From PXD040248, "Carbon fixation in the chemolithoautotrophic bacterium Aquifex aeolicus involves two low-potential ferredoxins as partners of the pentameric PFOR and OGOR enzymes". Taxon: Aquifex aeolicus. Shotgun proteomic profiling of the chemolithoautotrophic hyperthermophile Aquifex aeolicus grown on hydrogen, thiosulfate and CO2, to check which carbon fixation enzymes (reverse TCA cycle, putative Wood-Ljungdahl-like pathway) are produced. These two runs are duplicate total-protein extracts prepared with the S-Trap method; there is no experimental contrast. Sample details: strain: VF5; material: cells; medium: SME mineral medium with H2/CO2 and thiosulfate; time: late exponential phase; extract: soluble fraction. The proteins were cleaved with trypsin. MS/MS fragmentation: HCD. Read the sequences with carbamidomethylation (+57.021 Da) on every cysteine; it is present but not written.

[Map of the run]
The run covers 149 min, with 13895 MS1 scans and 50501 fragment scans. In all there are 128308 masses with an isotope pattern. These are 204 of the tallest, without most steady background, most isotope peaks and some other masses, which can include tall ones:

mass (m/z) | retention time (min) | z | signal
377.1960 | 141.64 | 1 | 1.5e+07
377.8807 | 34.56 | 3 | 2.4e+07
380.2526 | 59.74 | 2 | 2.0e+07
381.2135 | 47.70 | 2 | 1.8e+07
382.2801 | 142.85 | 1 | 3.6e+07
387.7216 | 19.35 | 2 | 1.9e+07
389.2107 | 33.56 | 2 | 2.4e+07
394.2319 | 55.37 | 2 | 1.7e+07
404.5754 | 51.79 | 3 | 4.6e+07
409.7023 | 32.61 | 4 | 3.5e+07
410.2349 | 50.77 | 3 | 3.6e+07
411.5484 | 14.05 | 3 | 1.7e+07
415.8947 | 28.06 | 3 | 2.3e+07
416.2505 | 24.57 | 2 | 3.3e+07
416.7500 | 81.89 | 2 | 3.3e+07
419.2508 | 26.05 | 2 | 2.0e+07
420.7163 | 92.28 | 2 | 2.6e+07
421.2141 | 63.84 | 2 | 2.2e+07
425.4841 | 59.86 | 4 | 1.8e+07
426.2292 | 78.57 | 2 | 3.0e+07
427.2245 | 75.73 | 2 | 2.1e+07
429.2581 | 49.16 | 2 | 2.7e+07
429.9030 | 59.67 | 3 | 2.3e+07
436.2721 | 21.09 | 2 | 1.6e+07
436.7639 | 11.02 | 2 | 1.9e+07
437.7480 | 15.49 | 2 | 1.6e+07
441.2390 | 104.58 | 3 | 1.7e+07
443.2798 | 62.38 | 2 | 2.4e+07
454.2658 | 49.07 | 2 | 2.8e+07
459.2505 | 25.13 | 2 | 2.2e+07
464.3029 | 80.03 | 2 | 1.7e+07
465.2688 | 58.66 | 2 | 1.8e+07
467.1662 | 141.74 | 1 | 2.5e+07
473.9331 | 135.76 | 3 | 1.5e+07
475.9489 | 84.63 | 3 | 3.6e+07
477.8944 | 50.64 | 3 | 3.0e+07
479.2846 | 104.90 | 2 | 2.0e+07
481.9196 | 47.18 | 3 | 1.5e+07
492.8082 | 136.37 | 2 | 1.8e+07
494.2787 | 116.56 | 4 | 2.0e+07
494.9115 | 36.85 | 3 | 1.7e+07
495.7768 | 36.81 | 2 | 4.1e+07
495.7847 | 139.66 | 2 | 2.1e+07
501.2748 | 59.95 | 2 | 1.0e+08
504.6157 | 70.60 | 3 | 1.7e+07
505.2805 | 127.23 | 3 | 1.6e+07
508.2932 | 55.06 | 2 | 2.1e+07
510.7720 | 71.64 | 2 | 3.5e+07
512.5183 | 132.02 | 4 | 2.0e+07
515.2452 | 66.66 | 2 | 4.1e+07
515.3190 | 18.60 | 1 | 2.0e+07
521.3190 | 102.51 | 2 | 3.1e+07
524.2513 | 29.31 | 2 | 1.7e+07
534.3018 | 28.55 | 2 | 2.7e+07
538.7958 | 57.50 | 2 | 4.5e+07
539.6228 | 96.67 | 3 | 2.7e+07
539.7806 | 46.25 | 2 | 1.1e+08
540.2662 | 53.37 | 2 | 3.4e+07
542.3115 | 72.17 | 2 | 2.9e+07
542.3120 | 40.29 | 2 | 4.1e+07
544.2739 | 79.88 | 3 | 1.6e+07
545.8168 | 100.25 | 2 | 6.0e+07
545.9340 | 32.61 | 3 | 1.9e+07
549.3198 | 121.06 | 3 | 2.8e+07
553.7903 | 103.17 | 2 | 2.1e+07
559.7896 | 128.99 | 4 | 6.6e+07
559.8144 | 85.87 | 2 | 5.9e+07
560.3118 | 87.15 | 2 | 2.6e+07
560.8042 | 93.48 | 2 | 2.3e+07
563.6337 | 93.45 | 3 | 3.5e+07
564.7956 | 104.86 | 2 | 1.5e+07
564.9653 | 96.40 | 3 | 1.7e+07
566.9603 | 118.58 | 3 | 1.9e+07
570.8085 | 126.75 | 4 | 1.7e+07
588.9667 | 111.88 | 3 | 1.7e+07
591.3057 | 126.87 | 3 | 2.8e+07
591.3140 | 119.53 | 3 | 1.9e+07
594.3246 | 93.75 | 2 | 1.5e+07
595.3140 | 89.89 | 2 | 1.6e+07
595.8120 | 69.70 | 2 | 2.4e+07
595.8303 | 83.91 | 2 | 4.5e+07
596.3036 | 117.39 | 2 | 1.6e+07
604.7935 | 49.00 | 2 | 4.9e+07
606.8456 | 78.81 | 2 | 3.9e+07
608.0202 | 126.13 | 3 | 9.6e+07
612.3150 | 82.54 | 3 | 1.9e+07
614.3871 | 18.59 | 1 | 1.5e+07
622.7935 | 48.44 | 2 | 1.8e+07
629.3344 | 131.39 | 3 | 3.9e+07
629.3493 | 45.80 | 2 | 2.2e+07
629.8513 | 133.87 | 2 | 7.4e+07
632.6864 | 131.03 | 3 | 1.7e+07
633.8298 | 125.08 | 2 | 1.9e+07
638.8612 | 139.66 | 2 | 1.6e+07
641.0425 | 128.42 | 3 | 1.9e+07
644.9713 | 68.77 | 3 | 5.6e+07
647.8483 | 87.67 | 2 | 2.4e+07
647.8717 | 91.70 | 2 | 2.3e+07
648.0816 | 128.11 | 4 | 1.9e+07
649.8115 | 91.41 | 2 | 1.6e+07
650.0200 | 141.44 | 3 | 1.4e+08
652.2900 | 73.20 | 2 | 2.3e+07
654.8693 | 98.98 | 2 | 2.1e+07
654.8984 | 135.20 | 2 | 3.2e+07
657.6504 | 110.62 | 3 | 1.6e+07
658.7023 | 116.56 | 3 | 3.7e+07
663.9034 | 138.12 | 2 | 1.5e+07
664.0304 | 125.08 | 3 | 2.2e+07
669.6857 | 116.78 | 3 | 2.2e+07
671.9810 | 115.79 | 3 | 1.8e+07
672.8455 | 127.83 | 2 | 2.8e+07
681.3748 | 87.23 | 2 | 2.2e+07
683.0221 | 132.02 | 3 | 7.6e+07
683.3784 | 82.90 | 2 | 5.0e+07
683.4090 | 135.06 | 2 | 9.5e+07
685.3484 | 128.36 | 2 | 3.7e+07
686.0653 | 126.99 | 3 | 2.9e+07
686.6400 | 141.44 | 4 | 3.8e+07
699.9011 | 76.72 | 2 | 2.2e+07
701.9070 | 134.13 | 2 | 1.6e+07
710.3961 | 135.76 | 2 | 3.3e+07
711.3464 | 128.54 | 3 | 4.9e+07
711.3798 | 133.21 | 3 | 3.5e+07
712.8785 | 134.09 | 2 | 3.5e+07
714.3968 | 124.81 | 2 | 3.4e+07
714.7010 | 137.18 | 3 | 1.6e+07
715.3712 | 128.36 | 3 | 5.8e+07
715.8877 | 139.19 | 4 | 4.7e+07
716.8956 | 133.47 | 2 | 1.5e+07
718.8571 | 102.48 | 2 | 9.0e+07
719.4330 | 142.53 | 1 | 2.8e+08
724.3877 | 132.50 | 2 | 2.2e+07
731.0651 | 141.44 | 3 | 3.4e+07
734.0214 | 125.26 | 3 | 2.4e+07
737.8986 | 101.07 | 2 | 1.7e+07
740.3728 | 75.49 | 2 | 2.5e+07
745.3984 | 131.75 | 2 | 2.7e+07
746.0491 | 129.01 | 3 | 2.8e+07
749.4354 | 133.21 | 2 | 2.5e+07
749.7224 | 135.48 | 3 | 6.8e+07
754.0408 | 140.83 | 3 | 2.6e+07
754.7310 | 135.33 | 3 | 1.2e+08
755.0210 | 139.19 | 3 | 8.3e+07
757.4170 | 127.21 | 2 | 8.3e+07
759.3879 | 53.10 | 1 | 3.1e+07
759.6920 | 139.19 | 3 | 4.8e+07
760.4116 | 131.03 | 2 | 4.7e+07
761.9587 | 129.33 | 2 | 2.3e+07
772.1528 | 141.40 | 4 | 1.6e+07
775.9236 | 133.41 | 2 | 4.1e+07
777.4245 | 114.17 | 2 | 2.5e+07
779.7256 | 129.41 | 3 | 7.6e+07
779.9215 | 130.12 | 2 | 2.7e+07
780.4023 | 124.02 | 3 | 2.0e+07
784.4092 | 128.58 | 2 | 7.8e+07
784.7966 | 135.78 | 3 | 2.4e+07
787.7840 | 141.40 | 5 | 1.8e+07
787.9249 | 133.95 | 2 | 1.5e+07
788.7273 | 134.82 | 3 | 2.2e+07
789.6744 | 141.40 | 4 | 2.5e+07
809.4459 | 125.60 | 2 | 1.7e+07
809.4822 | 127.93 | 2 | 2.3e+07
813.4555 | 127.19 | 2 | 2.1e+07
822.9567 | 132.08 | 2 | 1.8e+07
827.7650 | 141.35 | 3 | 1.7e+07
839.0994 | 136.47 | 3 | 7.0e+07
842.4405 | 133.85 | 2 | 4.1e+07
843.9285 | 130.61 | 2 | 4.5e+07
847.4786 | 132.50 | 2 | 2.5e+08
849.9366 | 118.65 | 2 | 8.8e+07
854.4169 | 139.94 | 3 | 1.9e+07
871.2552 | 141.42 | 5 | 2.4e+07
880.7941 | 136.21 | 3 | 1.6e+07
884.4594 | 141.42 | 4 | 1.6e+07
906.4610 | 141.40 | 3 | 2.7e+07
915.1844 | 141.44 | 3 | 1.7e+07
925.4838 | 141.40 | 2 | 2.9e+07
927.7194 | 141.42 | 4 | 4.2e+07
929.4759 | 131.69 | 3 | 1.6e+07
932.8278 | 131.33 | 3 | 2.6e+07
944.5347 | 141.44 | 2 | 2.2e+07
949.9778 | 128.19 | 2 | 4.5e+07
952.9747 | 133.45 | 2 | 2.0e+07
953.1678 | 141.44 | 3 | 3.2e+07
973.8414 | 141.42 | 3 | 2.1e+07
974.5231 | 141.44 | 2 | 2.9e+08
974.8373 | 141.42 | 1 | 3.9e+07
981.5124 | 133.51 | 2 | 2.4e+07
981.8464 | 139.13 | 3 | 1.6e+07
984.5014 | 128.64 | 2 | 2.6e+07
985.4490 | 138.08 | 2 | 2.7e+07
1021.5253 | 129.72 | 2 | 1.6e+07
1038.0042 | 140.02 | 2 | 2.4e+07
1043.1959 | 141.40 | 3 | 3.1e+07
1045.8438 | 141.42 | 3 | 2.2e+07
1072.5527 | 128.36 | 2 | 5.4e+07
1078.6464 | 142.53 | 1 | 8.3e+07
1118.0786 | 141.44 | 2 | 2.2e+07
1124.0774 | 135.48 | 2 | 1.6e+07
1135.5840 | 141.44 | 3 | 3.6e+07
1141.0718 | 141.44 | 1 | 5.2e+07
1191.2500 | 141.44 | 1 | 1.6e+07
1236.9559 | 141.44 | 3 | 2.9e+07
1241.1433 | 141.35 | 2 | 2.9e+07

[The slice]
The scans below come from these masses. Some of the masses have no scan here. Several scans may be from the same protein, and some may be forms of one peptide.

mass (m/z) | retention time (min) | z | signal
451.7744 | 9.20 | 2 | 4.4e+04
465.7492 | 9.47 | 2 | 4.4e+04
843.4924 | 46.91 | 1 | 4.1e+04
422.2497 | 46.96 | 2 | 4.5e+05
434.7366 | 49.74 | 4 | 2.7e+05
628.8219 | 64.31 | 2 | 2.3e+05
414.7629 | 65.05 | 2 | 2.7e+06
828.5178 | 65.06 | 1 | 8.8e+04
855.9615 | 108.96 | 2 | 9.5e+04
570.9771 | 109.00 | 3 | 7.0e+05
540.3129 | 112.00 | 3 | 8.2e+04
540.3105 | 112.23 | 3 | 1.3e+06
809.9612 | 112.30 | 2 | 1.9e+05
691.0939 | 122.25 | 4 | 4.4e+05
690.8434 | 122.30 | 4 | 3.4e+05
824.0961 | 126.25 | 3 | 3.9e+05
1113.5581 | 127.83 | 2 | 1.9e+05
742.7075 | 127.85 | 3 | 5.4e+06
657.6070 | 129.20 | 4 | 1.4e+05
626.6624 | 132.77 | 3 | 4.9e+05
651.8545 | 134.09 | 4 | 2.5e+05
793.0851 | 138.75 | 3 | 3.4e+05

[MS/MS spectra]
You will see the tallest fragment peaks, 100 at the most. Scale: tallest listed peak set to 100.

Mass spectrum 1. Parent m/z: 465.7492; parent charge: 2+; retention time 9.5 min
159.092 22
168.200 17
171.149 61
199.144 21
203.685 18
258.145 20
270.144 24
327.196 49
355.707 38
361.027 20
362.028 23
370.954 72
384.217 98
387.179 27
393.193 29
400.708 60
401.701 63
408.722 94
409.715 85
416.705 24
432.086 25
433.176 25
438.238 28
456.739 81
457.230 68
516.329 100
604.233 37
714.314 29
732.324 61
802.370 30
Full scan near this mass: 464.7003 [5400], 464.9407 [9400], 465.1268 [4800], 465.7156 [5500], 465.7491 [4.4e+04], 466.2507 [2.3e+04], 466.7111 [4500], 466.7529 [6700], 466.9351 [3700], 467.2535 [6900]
Best candidate: not identified

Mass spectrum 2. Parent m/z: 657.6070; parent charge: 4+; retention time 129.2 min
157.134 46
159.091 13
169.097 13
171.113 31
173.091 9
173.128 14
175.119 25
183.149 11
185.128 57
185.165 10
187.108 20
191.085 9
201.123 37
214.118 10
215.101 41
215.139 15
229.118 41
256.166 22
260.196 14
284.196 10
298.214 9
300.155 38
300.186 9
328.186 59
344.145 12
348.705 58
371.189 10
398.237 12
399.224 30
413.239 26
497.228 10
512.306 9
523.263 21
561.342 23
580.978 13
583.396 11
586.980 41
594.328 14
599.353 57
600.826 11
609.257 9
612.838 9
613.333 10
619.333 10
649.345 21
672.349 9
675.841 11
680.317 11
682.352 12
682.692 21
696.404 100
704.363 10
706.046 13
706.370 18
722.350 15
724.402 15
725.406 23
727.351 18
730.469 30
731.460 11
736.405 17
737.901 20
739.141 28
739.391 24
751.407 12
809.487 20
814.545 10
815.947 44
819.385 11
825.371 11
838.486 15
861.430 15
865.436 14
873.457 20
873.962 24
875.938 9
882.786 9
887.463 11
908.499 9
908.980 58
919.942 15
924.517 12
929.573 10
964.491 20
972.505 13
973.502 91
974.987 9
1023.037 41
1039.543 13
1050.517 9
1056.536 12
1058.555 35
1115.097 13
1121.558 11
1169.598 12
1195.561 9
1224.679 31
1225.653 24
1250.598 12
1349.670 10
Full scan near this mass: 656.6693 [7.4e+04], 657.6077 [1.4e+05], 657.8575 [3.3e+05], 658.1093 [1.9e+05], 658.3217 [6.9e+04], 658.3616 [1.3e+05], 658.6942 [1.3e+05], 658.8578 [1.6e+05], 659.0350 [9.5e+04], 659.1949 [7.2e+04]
Best candidate: VDLALAVEADGVHIGKDDLPPEVVR, probability 99%
Peak labels: 696.40 y6, 973.50 y18^2, 328.19 b3, 908.98 y17^2, 348.71 y6^2, 599.35 y5, 185.13 internal LA, 157.13 internal LA-28, 815.95 y15^2, 1023.04 y19^2, 215.10 b2, 229.12 internal DL, 300.16 internal DLA, 201.12 internal DL-28, 1058.56 y20^2, 171.11 internal AV, 399.22 b4, 413.24 internal DLAL, 175.12 y1, 873.96 y16^2 isotope, 256.17 internal ALA, 649.35 y18^3, 682.69 y19^3 isotope, 187.11 a2, 809.49 y7, 737.90 y13^2, 964.49 y18-18^2, 873.46 y16^2, 1039.54 y9, 706.05 y20^3, 1115.10 y21^2, 344.15 internal DDL, 924.52 y8, 682.35 y19^3, 371.19 internal AVEA, 284.20 internal LAV, 512.31 b5, 298.21 internal LAL, 612.84 y11^2

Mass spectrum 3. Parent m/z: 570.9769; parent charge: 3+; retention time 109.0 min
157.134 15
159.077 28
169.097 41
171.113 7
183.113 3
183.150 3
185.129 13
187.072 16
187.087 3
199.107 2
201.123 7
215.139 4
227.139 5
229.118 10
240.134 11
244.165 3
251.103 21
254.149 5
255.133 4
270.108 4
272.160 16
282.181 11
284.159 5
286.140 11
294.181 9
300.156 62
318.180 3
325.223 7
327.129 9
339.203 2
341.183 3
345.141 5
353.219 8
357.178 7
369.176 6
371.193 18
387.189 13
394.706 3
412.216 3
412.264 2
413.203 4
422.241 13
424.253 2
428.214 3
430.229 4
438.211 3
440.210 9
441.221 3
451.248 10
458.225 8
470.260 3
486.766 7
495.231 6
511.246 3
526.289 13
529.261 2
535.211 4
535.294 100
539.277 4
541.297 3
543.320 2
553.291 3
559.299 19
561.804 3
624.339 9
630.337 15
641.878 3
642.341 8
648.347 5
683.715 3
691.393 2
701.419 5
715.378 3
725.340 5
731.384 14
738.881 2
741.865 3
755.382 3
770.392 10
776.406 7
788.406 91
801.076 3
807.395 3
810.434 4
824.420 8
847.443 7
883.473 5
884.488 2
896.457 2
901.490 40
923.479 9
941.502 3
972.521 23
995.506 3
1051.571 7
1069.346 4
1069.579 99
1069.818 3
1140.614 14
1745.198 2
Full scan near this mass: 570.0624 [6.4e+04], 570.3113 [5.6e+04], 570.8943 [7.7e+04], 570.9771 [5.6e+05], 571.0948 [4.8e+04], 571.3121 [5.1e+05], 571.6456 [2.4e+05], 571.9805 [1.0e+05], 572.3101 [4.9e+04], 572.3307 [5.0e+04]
Best candidate: TGIDALAPAIGTAHGAFK, probability 99%
Peak labels: 535.29 y11^2, 1069.58 y11, 788.41 y8, 300.16 internal IDA, 169.10 internal AP, 901.49 y9, 159.08 b2, 972.52 y10, 559.30 y5, 371.19 internal DALA, 272.16 b3, 187.07 internal DA, 157.13 internal AL-28, 630.34 y6, 1140.61 y12, 731.38 y7, 526.29 y11-18^2, 387.19 b4, 422.24 y4, 185.13 internal AL, 282.18 internal LAP, 286.14 internal GID, 240.13 internal APA, 229.12 internal ID, 451.25 y9^2, 770.39 y8-18, 440.21 b5-18, 624.34 b7-18, 294.18 y2, 458.23 b5, 642.34 b7, 353.22 internal ALAP, 486.77 y10^2, 171.11 internal GI, 357.18 internal GIDA, 1051.57 y11-18, 201.12 internal ID-28, 369.18 b4-18, 883.47 y9-18, 254.15 b3-18, 810.43 b9, 430.23 a5, 561.80 y12-18^2, 394.71 y8^2, 183.11 y3^2, 244.17 a3, 339.20 internal PAIG

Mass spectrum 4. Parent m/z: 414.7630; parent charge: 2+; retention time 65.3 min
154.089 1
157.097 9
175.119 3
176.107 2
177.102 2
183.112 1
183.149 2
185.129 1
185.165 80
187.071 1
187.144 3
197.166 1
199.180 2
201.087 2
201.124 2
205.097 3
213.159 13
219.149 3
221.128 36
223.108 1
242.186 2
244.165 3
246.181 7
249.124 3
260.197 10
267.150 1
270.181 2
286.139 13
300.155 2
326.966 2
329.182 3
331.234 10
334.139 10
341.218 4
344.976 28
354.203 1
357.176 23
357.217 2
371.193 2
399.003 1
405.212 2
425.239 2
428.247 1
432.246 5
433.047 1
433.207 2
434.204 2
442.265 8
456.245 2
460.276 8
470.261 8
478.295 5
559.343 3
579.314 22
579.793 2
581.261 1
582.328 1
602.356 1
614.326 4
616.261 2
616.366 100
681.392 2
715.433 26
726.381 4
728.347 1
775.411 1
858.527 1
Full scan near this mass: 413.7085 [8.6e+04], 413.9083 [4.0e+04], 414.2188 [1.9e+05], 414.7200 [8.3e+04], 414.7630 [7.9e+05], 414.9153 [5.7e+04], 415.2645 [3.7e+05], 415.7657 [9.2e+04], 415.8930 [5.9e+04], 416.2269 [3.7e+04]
Best candidate: LVGVEALK, probability 99%
Peak labels: 616.37 y6, 185.17 a2, 715.43 y7, 357.18 internal GVEA, 213.16 b2, 286.14 internal GVE, 331.23 y3, 260.20 y2, 157.10 internal VG, 460.28 y4, 442.27 y4-18, 559.34 y5, 201.09 internal EA, 270.18 b3, 300.16 internal VEA, 242.19 a3, 185.13 internal AL

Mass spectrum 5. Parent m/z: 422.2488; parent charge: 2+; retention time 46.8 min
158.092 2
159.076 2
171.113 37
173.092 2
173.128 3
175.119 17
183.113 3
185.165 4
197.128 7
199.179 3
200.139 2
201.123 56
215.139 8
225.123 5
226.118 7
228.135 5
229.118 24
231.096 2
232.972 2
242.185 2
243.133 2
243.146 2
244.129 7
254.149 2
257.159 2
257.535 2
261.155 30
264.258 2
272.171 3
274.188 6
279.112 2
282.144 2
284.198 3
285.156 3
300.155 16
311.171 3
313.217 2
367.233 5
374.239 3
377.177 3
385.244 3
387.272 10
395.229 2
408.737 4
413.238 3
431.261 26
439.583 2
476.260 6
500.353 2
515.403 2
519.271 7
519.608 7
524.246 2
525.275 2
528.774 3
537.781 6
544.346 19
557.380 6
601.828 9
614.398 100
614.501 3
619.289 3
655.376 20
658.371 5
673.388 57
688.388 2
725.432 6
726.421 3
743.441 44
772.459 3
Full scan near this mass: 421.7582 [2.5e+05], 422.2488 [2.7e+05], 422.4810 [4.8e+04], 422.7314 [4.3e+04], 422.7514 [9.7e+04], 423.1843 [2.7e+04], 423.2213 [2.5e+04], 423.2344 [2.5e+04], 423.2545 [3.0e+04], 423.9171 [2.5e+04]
Best candidate: AVELGINK, probability 99%
Peak labels: 673.39 y6, 171.11 b2, 261.16 y2, 431.26 y4, 655.38 y6-18, 544.35 y5, 300.16 b3, 244.13 y2-17, 385.24 a4, 374.24 y3, 772.46 y7, 285.16 internal GIN, 413.24 b4, 284.20 internal LGI, 395.23 b4-18, 282.14 b3-18, 243.15 y2-18
Apparently also in the isolation window: VEGGIIVR (2+), giving 175.12 y1, 229.12 b2, 274.19 y2, 387.27 y3, 500.35 y4, 557.38 y5, 614.40 y6, 743.44 y7

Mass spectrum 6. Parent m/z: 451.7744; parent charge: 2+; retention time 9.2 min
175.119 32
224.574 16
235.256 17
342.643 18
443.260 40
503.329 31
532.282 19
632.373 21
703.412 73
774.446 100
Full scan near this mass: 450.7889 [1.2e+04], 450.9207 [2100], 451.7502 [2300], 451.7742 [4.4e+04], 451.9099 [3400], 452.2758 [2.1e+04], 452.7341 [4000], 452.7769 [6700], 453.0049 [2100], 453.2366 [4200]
Best candidate: KAAESIKR, probability 99%
Peak labels: 774.45 y7, 703.41 y6, 443.26 parent-17^2, 175.12 y1, 503.33 y4, 632.37 y5

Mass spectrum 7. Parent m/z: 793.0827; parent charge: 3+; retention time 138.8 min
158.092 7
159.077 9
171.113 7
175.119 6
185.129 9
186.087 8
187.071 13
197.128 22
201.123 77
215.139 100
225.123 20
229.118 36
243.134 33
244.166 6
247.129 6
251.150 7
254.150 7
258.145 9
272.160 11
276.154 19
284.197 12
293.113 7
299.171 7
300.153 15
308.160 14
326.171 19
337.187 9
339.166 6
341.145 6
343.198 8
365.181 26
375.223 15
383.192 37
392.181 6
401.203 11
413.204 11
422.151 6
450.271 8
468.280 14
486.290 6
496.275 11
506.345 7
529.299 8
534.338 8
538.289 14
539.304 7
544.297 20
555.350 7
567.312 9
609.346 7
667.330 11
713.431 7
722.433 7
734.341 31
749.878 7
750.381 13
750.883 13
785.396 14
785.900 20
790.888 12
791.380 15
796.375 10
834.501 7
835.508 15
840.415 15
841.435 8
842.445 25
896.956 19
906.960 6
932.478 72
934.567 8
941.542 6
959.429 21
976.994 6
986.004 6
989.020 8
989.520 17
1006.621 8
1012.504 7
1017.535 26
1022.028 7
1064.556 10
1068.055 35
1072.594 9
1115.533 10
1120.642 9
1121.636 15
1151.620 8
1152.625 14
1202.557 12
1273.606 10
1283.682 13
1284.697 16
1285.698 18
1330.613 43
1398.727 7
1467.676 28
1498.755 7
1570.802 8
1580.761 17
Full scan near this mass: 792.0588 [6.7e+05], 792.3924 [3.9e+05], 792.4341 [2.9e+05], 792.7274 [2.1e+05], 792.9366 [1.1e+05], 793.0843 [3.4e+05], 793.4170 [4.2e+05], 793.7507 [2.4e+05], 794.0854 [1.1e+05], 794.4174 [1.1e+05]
Best candidate: ELTGIALVLHGASGVYEEYVEK, probability 99%
Peak labels: 215.14 a2, 201.12 internal VE-28, 932.48 y17^2, 1330.61 y12, 383.19 b4-18, 229.12 internal VE, 1068.06 y20^2, 243.13 b2, 734.34 y13^2, 1467.68 y13, 1017.54 y19^2, 959.43 y7, 225.12 b2-18, 896.96 y16^2, 326.17 b3-18, 276.15 y2, 1580.76 y14, 989.52 y18^2 isotope, 840.42 y15^2, 375.22 y3, 538.29 y4, 284.20 internal ALV, 790.89 y14^2, 1202.56 y10, 496.28 b5-18, 401.20 b4, 667.33 y5, 272.16 internal LTG, 1273.61 y11, 796.38 y6, 1115.53 y9, 159.08 internal TG, 185.13 internal IA, 258.15 y2-18, 567.31 b6-18, 343.20 internal TGIA, 989.02 y18^2, 254.15 internal LTG-18, 251.15 internal LH, 171.11 internal GI, 293.11 internal YE, 392.18 internal VYE

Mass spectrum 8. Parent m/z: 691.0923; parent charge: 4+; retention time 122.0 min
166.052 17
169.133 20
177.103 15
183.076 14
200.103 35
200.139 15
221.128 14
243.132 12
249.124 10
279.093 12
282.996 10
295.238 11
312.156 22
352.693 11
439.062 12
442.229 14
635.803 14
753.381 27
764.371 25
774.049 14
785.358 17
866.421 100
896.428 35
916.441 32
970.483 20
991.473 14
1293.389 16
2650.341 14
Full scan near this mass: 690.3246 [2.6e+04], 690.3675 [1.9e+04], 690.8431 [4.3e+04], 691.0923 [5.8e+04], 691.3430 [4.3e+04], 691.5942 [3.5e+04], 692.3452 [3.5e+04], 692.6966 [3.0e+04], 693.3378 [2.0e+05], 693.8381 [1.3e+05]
Best candidate: AQELPVDYIGFGSIYHTSTKENYK with an M+1 precursor, probability 90%
Peak labels: 866.42 y15^2, 200.10 b2, 916.44 b8, 753.38 b7, 764.37 y13^2, 312.16 internal PVD, 970.48 y8, 442.23 b4, 183.08 b2-17, 635.80 y10^2, 243.13 internal EL

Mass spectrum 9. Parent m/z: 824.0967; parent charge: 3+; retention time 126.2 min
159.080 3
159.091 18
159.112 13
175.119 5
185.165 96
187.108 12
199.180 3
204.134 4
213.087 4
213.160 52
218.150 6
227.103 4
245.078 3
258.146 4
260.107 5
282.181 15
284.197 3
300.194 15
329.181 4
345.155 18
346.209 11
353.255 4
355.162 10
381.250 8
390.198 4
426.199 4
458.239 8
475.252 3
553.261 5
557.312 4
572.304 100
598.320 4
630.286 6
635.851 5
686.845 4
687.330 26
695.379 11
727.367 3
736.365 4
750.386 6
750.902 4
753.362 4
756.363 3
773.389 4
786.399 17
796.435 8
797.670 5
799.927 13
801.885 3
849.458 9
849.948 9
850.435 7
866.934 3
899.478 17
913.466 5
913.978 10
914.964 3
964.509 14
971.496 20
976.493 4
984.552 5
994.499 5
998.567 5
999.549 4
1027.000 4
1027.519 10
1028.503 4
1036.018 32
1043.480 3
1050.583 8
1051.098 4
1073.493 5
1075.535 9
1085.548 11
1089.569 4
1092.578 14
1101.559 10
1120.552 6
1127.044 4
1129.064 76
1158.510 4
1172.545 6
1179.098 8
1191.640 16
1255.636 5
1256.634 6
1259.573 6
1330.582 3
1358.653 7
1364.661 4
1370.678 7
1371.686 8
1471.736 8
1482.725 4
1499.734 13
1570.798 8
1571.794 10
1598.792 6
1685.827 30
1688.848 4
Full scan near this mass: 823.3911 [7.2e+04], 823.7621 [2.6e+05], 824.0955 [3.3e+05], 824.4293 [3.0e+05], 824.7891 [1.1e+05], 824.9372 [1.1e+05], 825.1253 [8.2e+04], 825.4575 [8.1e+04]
Best candidate: LVSVEDEVVSREEVLVDPEQAK with an M+1 precursor, probability 99%
Peak labels: 572.30 y5, 185.17 a2, 1129.06 y20^2, 213.16 b2, 1036.02 y18^2, 687.33 y6, 971.50 y17^2, 786.40 y7, 899.48 y8, 282.18 b3-18, 300.19 b3, 799.93 y14^2, 159.11 internal VS-28, 187.11 internal VS, 346.21 y3, 1085.55 y19^2, 913.98 y16^2, 355.16 internal PEQ, 1571.79 b14 isotope, 849.46 y15^2, 1471.74 b13, 1570.80 b14, 381.25 b4-18, 750.39 y13^2, 218.15 y2, 1120.55 y20-17^2, 1256.63 y11, 426.20 internal PEQA, 1027.00 y18-18^2, 736.37 b13^2, 227.10 internal PE, 329.18 y3-17, 213.09 internal DP, 598.32 b11-18^2, 727.37 b13-18^2, 475.25 y4, 245.08 internal ED

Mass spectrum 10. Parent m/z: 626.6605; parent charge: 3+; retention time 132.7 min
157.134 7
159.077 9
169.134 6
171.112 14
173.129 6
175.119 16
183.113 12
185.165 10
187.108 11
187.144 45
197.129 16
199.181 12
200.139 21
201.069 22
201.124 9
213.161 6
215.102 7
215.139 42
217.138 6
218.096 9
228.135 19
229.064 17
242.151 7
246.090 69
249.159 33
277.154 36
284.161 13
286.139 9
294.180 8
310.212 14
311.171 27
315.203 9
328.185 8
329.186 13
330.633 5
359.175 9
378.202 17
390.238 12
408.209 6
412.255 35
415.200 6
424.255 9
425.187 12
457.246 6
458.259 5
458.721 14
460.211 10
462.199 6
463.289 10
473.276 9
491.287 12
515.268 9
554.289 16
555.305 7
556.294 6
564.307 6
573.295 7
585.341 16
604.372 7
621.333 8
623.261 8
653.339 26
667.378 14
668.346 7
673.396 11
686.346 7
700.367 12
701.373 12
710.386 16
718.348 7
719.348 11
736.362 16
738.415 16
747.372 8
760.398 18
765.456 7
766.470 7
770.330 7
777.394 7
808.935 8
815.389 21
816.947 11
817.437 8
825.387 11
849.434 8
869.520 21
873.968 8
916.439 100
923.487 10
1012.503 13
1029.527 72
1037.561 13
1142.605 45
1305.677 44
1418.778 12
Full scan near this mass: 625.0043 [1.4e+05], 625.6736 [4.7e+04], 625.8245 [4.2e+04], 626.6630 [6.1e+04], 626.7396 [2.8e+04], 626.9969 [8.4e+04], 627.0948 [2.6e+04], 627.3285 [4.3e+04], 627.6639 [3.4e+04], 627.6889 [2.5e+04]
Best candidate: MNLTIYLITDDKYFK, probability 99%
Peak labels: 916.44 y7, 1029.53 y8, 246.09 b2, 1142.61 y9, 187.14 internal LT-28, 1305.68 y10, 215.14 internal LT, 277.15 y2-17, 653.34 y10^2, 200.14 internal NL-28, 815.39 y6, 228.14 internal NL, 760.40 y12^2, 229.06 b2-17, 378.20 internal TIY, 197.13 internal LT-18, 585.34 y4, 736.36 b6, 458.72 y7^2, 1012.50 y8-17, 701.37 y11-17^2, 390.24 internal IYL, 491.29 internal LTIY, 1418.78 y11, 700.37 y5, 816.95 y13^2, 719.35 b6-17, 515.27 y8^2, 218.10 a2, 359.18 b3, 873.97 y14^2, 294.18 y2, 555.31 b5-18, 718.35 b6-18, 457.25 y3

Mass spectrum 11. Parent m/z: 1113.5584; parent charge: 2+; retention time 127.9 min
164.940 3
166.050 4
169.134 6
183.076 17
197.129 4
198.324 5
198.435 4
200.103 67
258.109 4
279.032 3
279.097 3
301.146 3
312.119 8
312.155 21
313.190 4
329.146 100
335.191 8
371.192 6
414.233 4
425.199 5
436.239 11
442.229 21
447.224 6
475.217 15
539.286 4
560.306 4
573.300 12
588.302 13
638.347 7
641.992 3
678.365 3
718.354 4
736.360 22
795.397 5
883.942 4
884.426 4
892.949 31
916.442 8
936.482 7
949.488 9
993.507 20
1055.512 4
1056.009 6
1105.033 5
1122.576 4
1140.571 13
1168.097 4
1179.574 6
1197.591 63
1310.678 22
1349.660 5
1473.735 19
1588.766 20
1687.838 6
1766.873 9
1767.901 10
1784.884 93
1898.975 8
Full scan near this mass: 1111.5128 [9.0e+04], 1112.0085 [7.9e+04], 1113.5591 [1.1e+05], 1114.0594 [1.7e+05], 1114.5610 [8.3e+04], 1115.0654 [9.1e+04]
Best candidate: AQELPVDYIGFGSIYHTSTK, probability 99%
Peak labels: 329.15 b3, 1784.88 y16, 200.10 b2, 1197.59 y11, 892.95 y16^2, 736.36 y6, 1310.68 y12, 442.23 b4, 312.16 internal PVD, 1588.77 y14, 993.51 y9, 1473.74 y13, 183.08 b2-17, 475.22 internal PVDY, 1140.57 y10, 588.30 internal PVDYI, 573.30 y5, 436.24 y4, 1766.87 y16-18, 949.49 y17^2, 312.12 b3-17, 335.19 y3, 916.44 b8, 936.48 y8, 638.35 b6, 1687.84 y15, 371.19 internal QEL, 1179.57 y11-18, 169.13 internal PV-28, 425.20 b4-17, 1105.03 parent-17^2, 414.23 a4, 539.29 b5, 197.13 internal PV, 258.11 internal QE, 883.94 y16-18^2, 718.35 y6-18, 884.43 y16-17^2, 279.10 internal DY, 301.15 a3

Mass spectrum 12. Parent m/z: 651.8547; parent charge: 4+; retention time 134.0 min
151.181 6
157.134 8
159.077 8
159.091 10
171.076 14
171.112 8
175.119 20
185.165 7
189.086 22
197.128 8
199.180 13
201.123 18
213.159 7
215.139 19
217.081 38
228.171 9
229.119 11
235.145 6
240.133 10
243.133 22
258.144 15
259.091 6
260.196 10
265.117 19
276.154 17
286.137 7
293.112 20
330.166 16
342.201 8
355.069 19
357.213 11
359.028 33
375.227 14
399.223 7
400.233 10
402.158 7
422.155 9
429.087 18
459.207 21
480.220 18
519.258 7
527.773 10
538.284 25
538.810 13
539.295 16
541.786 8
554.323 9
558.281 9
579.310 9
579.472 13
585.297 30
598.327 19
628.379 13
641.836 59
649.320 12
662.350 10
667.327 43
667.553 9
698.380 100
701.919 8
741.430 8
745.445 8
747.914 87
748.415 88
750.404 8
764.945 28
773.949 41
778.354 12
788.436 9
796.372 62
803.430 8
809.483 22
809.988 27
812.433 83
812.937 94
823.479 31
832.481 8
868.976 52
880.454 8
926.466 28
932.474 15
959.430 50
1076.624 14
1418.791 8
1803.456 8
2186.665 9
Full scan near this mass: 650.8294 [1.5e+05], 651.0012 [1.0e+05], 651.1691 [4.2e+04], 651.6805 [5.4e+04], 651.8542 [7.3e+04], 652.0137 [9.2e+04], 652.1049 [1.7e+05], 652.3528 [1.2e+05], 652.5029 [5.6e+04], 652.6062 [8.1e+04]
Against scan 7, the neutral mass is about 227.16 Da heavier. The peaks in common include scan 7's y2, y3, y4, y5, y6, y7 and y17^2.
Best candidate: VKELTGIALVLHGASGVYEEYVEK, probability 99%
Peak labels: 796.37 y6, 959.43 y7, 667.33 y5, 773.95 b16^2, 823.48 b17^2, 764.95 b16-18^2, 538.28 y4, 480.22 y7^2, 276.15 y2, 258.14 y2-18, 932.47 y17^2, 375.23 y3, 778.35 y6-18, 649.32 y5-18, 357.21 b3, 422.16 internal YEE, 554.32 b5-17, 228.17 b2, 701.92 b14^2, 745.45 b15^2

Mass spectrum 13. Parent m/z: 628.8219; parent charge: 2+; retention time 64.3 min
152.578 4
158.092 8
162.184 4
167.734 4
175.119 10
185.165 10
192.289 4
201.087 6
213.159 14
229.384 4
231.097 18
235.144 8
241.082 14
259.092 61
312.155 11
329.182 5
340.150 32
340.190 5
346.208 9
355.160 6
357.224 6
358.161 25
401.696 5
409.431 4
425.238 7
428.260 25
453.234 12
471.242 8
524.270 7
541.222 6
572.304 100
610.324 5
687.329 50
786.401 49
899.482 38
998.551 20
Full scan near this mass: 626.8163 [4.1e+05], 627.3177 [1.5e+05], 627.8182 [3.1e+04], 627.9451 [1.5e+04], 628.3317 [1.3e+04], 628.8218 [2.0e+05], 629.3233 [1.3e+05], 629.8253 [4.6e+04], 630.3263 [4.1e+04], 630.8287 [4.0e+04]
Best candidate: EEVLVDPEQAK, probability 99%
Peak labels: 572.30 y5, 259.09 b2, 687.33 y6, 786.40 y7, 899.48 y8, 340.15 b3-18, 358.16 b3, 998.55 y9, 231.10 a2, 213.16 internal VL, 241.08 b2-18, 453.23 b4-18, 312.16 internal VDP, 185.17 internal VL-28, 346.21 y3, 471.24 b4, 425.24 internal LVDP, 355.16 internal PEQ, 329.18 y3-17

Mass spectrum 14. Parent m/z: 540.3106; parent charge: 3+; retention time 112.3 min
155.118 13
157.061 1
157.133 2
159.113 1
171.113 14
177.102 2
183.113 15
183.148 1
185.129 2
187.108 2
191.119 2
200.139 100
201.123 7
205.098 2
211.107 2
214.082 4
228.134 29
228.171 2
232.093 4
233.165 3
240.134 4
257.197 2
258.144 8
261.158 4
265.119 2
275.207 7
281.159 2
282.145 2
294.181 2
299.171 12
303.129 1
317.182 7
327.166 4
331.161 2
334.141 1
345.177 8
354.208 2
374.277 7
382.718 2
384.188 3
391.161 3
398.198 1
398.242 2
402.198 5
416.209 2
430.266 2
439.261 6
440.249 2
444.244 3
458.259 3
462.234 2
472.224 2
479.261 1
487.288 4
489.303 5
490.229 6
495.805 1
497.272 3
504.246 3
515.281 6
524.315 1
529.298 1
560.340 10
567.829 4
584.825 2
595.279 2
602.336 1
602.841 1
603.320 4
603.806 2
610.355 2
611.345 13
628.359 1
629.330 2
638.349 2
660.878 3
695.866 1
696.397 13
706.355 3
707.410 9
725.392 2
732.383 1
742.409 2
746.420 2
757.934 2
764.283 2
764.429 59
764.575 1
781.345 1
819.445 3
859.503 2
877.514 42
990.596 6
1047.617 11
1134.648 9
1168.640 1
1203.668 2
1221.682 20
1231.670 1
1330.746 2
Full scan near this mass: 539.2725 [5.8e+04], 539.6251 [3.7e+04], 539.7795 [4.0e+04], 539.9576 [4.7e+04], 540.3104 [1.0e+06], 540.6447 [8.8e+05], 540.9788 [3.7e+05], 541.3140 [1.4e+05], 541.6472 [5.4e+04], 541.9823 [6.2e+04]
Best candidate: NIAVSSGILGFADVKK, probability 99%
Peak labels: 200.14 a2, 764.43 y7, 877.51 y8, 228.13 b2, 1221.68 y12, 171.11 internal AV, 611.35 y12^2, 696.40 y14^2, 299.17 b3, 1047.62 y10, 560.34 y5, 1134.65 y11, 707.41 y6, 345.18 internal AVSS, 258.14 internal AVS, 275.21 y2, 374.28 y3, 439.26 y8^2, 990.60 y9, 489.30 y4, 232.09 internal SSG, 240.13 internal AVS-18, 487.29 y9-17^2, 567.83 y11^2, 214.08 internal SSG-18, 660.88 y13^2, 391.16 internal GFAD, 354.21 y6^2, 382.72 y7^2, 282.15 b3-17, 177.10 internal GF-28, 157.13 internal IA-28, 228.17 internal VK, 211.11 b2-17, 398.24 b4, 185.13 internal IA, 629.33 b7, 1203.67 y12-18, 859.50 y8-18, 331.16 internal VSSG, 742.41 b8, 746.42 y7-18, 187.11 internal VS, 281.16 b3-18, 257.20 y2-18, 205.10 internal GF, 524.32 y10^2, 602.84 y12-18^2 isotope, 159.11 internal VS-28, 334.14 internal FAD, 602.34 y12-18^2, 495.81 y9^2

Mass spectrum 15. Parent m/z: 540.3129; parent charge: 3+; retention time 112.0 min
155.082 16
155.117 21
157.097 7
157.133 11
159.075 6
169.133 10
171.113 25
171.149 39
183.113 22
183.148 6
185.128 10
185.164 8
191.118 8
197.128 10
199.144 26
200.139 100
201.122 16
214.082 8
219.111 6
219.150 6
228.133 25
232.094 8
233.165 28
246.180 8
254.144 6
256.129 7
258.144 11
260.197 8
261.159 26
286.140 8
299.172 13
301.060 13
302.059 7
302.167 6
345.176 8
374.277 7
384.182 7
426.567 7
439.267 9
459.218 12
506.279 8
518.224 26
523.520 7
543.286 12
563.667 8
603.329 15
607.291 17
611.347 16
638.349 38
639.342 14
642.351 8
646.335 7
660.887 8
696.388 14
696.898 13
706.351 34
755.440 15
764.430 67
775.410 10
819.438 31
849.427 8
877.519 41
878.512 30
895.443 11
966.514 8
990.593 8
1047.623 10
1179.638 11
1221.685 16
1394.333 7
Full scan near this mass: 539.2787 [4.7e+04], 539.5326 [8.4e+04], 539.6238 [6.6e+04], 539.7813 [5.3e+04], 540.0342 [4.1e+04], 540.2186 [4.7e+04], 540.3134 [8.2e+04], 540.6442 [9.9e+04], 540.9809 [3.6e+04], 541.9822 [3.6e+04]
The same precursor as scan 14 and at about the same time. Recurring here: scan 14's y8, y8^2, y9, y10, y12, y12^2, y13^2 and y14^2.
Best candidate: NIAVSSGILGFADVKK, probability 99%
Peak labels: 200.14 a2, 764.43 y7, 877.52 y8, 228.13 b2, 1221.69 y12, 611.35 y12^2, 696.39 y14^2, 299.17 b3, 258.14 internal AVS, 1047.62 y10, 439.27 y8^2, 660.89 y13^2, 345.18 internal AVSS, 232.09 internal SSG, 990.59 y9, 214.08 internal SSG-18, 286.14 internal ADV, 374.28 y3

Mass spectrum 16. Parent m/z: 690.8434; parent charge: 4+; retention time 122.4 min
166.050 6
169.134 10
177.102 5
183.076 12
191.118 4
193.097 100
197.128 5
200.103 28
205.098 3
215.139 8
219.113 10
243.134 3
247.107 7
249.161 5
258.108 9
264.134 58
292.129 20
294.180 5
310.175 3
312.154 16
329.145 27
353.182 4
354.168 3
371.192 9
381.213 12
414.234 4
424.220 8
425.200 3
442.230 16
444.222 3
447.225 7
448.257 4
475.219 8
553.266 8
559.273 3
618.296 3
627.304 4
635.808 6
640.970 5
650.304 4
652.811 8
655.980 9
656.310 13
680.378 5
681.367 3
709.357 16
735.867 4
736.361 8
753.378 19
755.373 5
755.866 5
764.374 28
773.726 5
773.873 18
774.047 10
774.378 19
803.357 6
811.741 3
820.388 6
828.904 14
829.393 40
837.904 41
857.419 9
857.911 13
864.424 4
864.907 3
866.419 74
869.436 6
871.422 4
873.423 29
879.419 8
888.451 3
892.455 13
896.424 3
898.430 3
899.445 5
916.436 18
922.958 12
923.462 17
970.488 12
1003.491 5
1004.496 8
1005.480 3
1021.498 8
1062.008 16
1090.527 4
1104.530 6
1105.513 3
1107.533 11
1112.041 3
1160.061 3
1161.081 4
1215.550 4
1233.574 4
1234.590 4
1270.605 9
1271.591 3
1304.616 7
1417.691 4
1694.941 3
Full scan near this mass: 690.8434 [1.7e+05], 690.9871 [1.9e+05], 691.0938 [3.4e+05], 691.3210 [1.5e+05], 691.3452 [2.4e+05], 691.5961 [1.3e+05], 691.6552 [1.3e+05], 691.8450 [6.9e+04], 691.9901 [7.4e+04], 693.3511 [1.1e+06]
Relative to scan 11, this peptide measures about 534.24 Da heavier. Recurring here: scan 11's b2, b3, b4 and b8. Shifted by that mass, divided by the ion's charge: scan 11's y3 to 869.44 (y7 here), y4 to 970.49 (y8 here), y5 to 1107.53 (y9 here), y6 to 1270.61 (y10 here), y16^2 to 1160.06 (y20^2 here).
Best candidate: AQELPVDYIGFGSIYHTSTKENYK, probability 99%
Peak labels: 866.42 y15^2, 837.90 y14^2, 829.39 y14-17^2, 200.10 b2, 764.37 y13^2, 329.15 b3, 292.13 internal FGS, 753.38 b7, 916.44 b8, 923.46 y16^2 isotope, 312.15 internal PVD, 442.23 b4, 1062.01 y18^2, 828.90 y14-18^2, 857.91 y15-17^2, 183.08 b2-17, 922.96 y16^2, 970.49 y8, 1107.53 y9, 169.13 internal PV-28, 857.42 y15-18^2, 1270.61 y10, 258.11 internal QE, 371.19 internal QEL, 553.27 y4, 215.14 internal EL-28, 1004.50 y17^2, 736.36 b7-17, 424.22 y3, 475.22 internal PVDY, 635.81 y10^2, 869.44 y7, 773.73 y20^3, 197.13 internal PV, 755.87 y13-17^2, 177.10 internal GF-28, 755.37 y13-18^2, 353.18 internal QEL-18, 735.87 y12^2, 414.23 a4, 1090.53 y9-17, 310.18 y2, 425.20 b4-17, 205.10 internal GF, 888.45 a8, 898.43 b8-18, 1160.06 y20^2, 243.13 internal EL

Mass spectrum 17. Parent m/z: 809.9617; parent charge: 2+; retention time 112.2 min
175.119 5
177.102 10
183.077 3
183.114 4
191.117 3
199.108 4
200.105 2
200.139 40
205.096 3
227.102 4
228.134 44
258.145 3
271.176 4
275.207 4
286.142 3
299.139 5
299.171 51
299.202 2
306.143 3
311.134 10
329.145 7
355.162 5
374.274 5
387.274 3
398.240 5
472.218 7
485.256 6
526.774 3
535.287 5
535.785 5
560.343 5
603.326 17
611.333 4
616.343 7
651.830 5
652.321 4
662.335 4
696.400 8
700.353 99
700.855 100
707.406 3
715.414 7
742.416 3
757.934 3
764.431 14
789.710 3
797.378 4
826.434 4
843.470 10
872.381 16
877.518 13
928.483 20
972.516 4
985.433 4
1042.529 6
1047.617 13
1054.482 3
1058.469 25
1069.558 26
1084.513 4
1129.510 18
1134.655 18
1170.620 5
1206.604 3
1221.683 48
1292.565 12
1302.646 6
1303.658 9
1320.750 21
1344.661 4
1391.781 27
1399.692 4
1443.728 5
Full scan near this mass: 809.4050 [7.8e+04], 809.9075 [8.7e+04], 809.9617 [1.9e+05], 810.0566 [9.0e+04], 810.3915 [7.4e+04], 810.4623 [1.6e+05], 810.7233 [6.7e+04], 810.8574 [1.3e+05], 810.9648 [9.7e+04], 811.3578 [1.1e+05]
Same neutral mass as scan 14, at another charge and at about the same time. Shared peaks include scan 14's y5, y6, y7, y8, y10, y11, y12 and y14^2.
Best candidate: NIAVSSGILGFADVKK, probability 99%
Peak labels: 299.17 b3, 1221.68 y12, 228.13 b2, 200.14 a2, 1391.78 y14, 1320.75 y13, 1134.66 y11, 764.43 y7, 1047.62 y10, 877.52 y8, 696.40 y14^2, 374.27 y3, 398.24 b4, 560.34 y5, 271.18 a3, 275.21 y2, 258.15 internal AVS, 742.42 b8, 707.41 y6, 286.14 internal ADV
Apparently also in the isolation window: AFPPYNPEVPPAYR (2+), giving 175.12 y1, 603.33 y5, 928.48 y8, 1042.53 y9, 1302.65 y11, 1399.69 y12

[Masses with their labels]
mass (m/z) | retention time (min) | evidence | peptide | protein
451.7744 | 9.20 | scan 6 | KAAESIKR | thiE1
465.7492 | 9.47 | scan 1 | no label | -
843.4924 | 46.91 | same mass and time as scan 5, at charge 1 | AVELGINK | fba
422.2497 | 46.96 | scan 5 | AVELGINK | fba
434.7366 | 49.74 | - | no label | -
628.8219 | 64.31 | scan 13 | EEVLVDPEQAK | fba
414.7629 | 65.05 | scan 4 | LVGVEALK | thiE1
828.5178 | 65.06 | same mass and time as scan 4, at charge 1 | LVGVEALK | thiE1
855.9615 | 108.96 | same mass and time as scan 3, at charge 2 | TGIDALAPAIGTAHGAFK | fba
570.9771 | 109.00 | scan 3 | TGIDALAPAIGTAHGAFK | fba
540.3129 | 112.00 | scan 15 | NIAVSSGILGFADVKK | thiE1
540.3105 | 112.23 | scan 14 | NIAVSSGILGFADVKK | thiE1
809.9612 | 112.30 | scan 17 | NIAVSSGILGFADVKK | thiE1
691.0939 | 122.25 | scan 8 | AQELPVDYIGFGSIYHTSTKENYK with an M+1 precursor | thiE1
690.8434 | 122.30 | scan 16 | AQELPVDYIGFGSIYHTSTKENYK | thiE1
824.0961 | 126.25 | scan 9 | LVSVEDEVVSREEVLVDPEQAK with an M+1 precursor | fba
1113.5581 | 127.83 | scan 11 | AQELPVDYIGFGSIYHTSTK | thiE1
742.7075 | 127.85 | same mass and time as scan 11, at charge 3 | AQELPVDYIGFGSIYHTSTK | thiE1
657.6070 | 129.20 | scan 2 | VDLALAVEADGVHIGKDDLPPEVVR | thiE1
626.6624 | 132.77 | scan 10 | MNLTIYLITDDKYFK | thiE1
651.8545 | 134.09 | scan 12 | VKELTGIALVLHGASGVYEEYVEK | fba
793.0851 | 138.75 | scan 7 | ELTGIALVLHGASGVYEEYVEK | fba

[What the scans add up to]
- Scans 2, 4, 6, 8, 10, 11, 14, 15, 16 and 17: 7 peptides of Thiamine-phosphate synthase 1 (thiE1, O66833). These scans cover residues 1-15, 70-94, 116-147 and 178-200 of its 215 residues.
- Scans 3, 5, 7, 9, 12 and 13: 6 peptides of Fructose-1,6-bisphosphate aldolase class II (fba, O67396). These scans cover residues 138-159, 165-182, 197-220 and 242-249 of its 310 residues.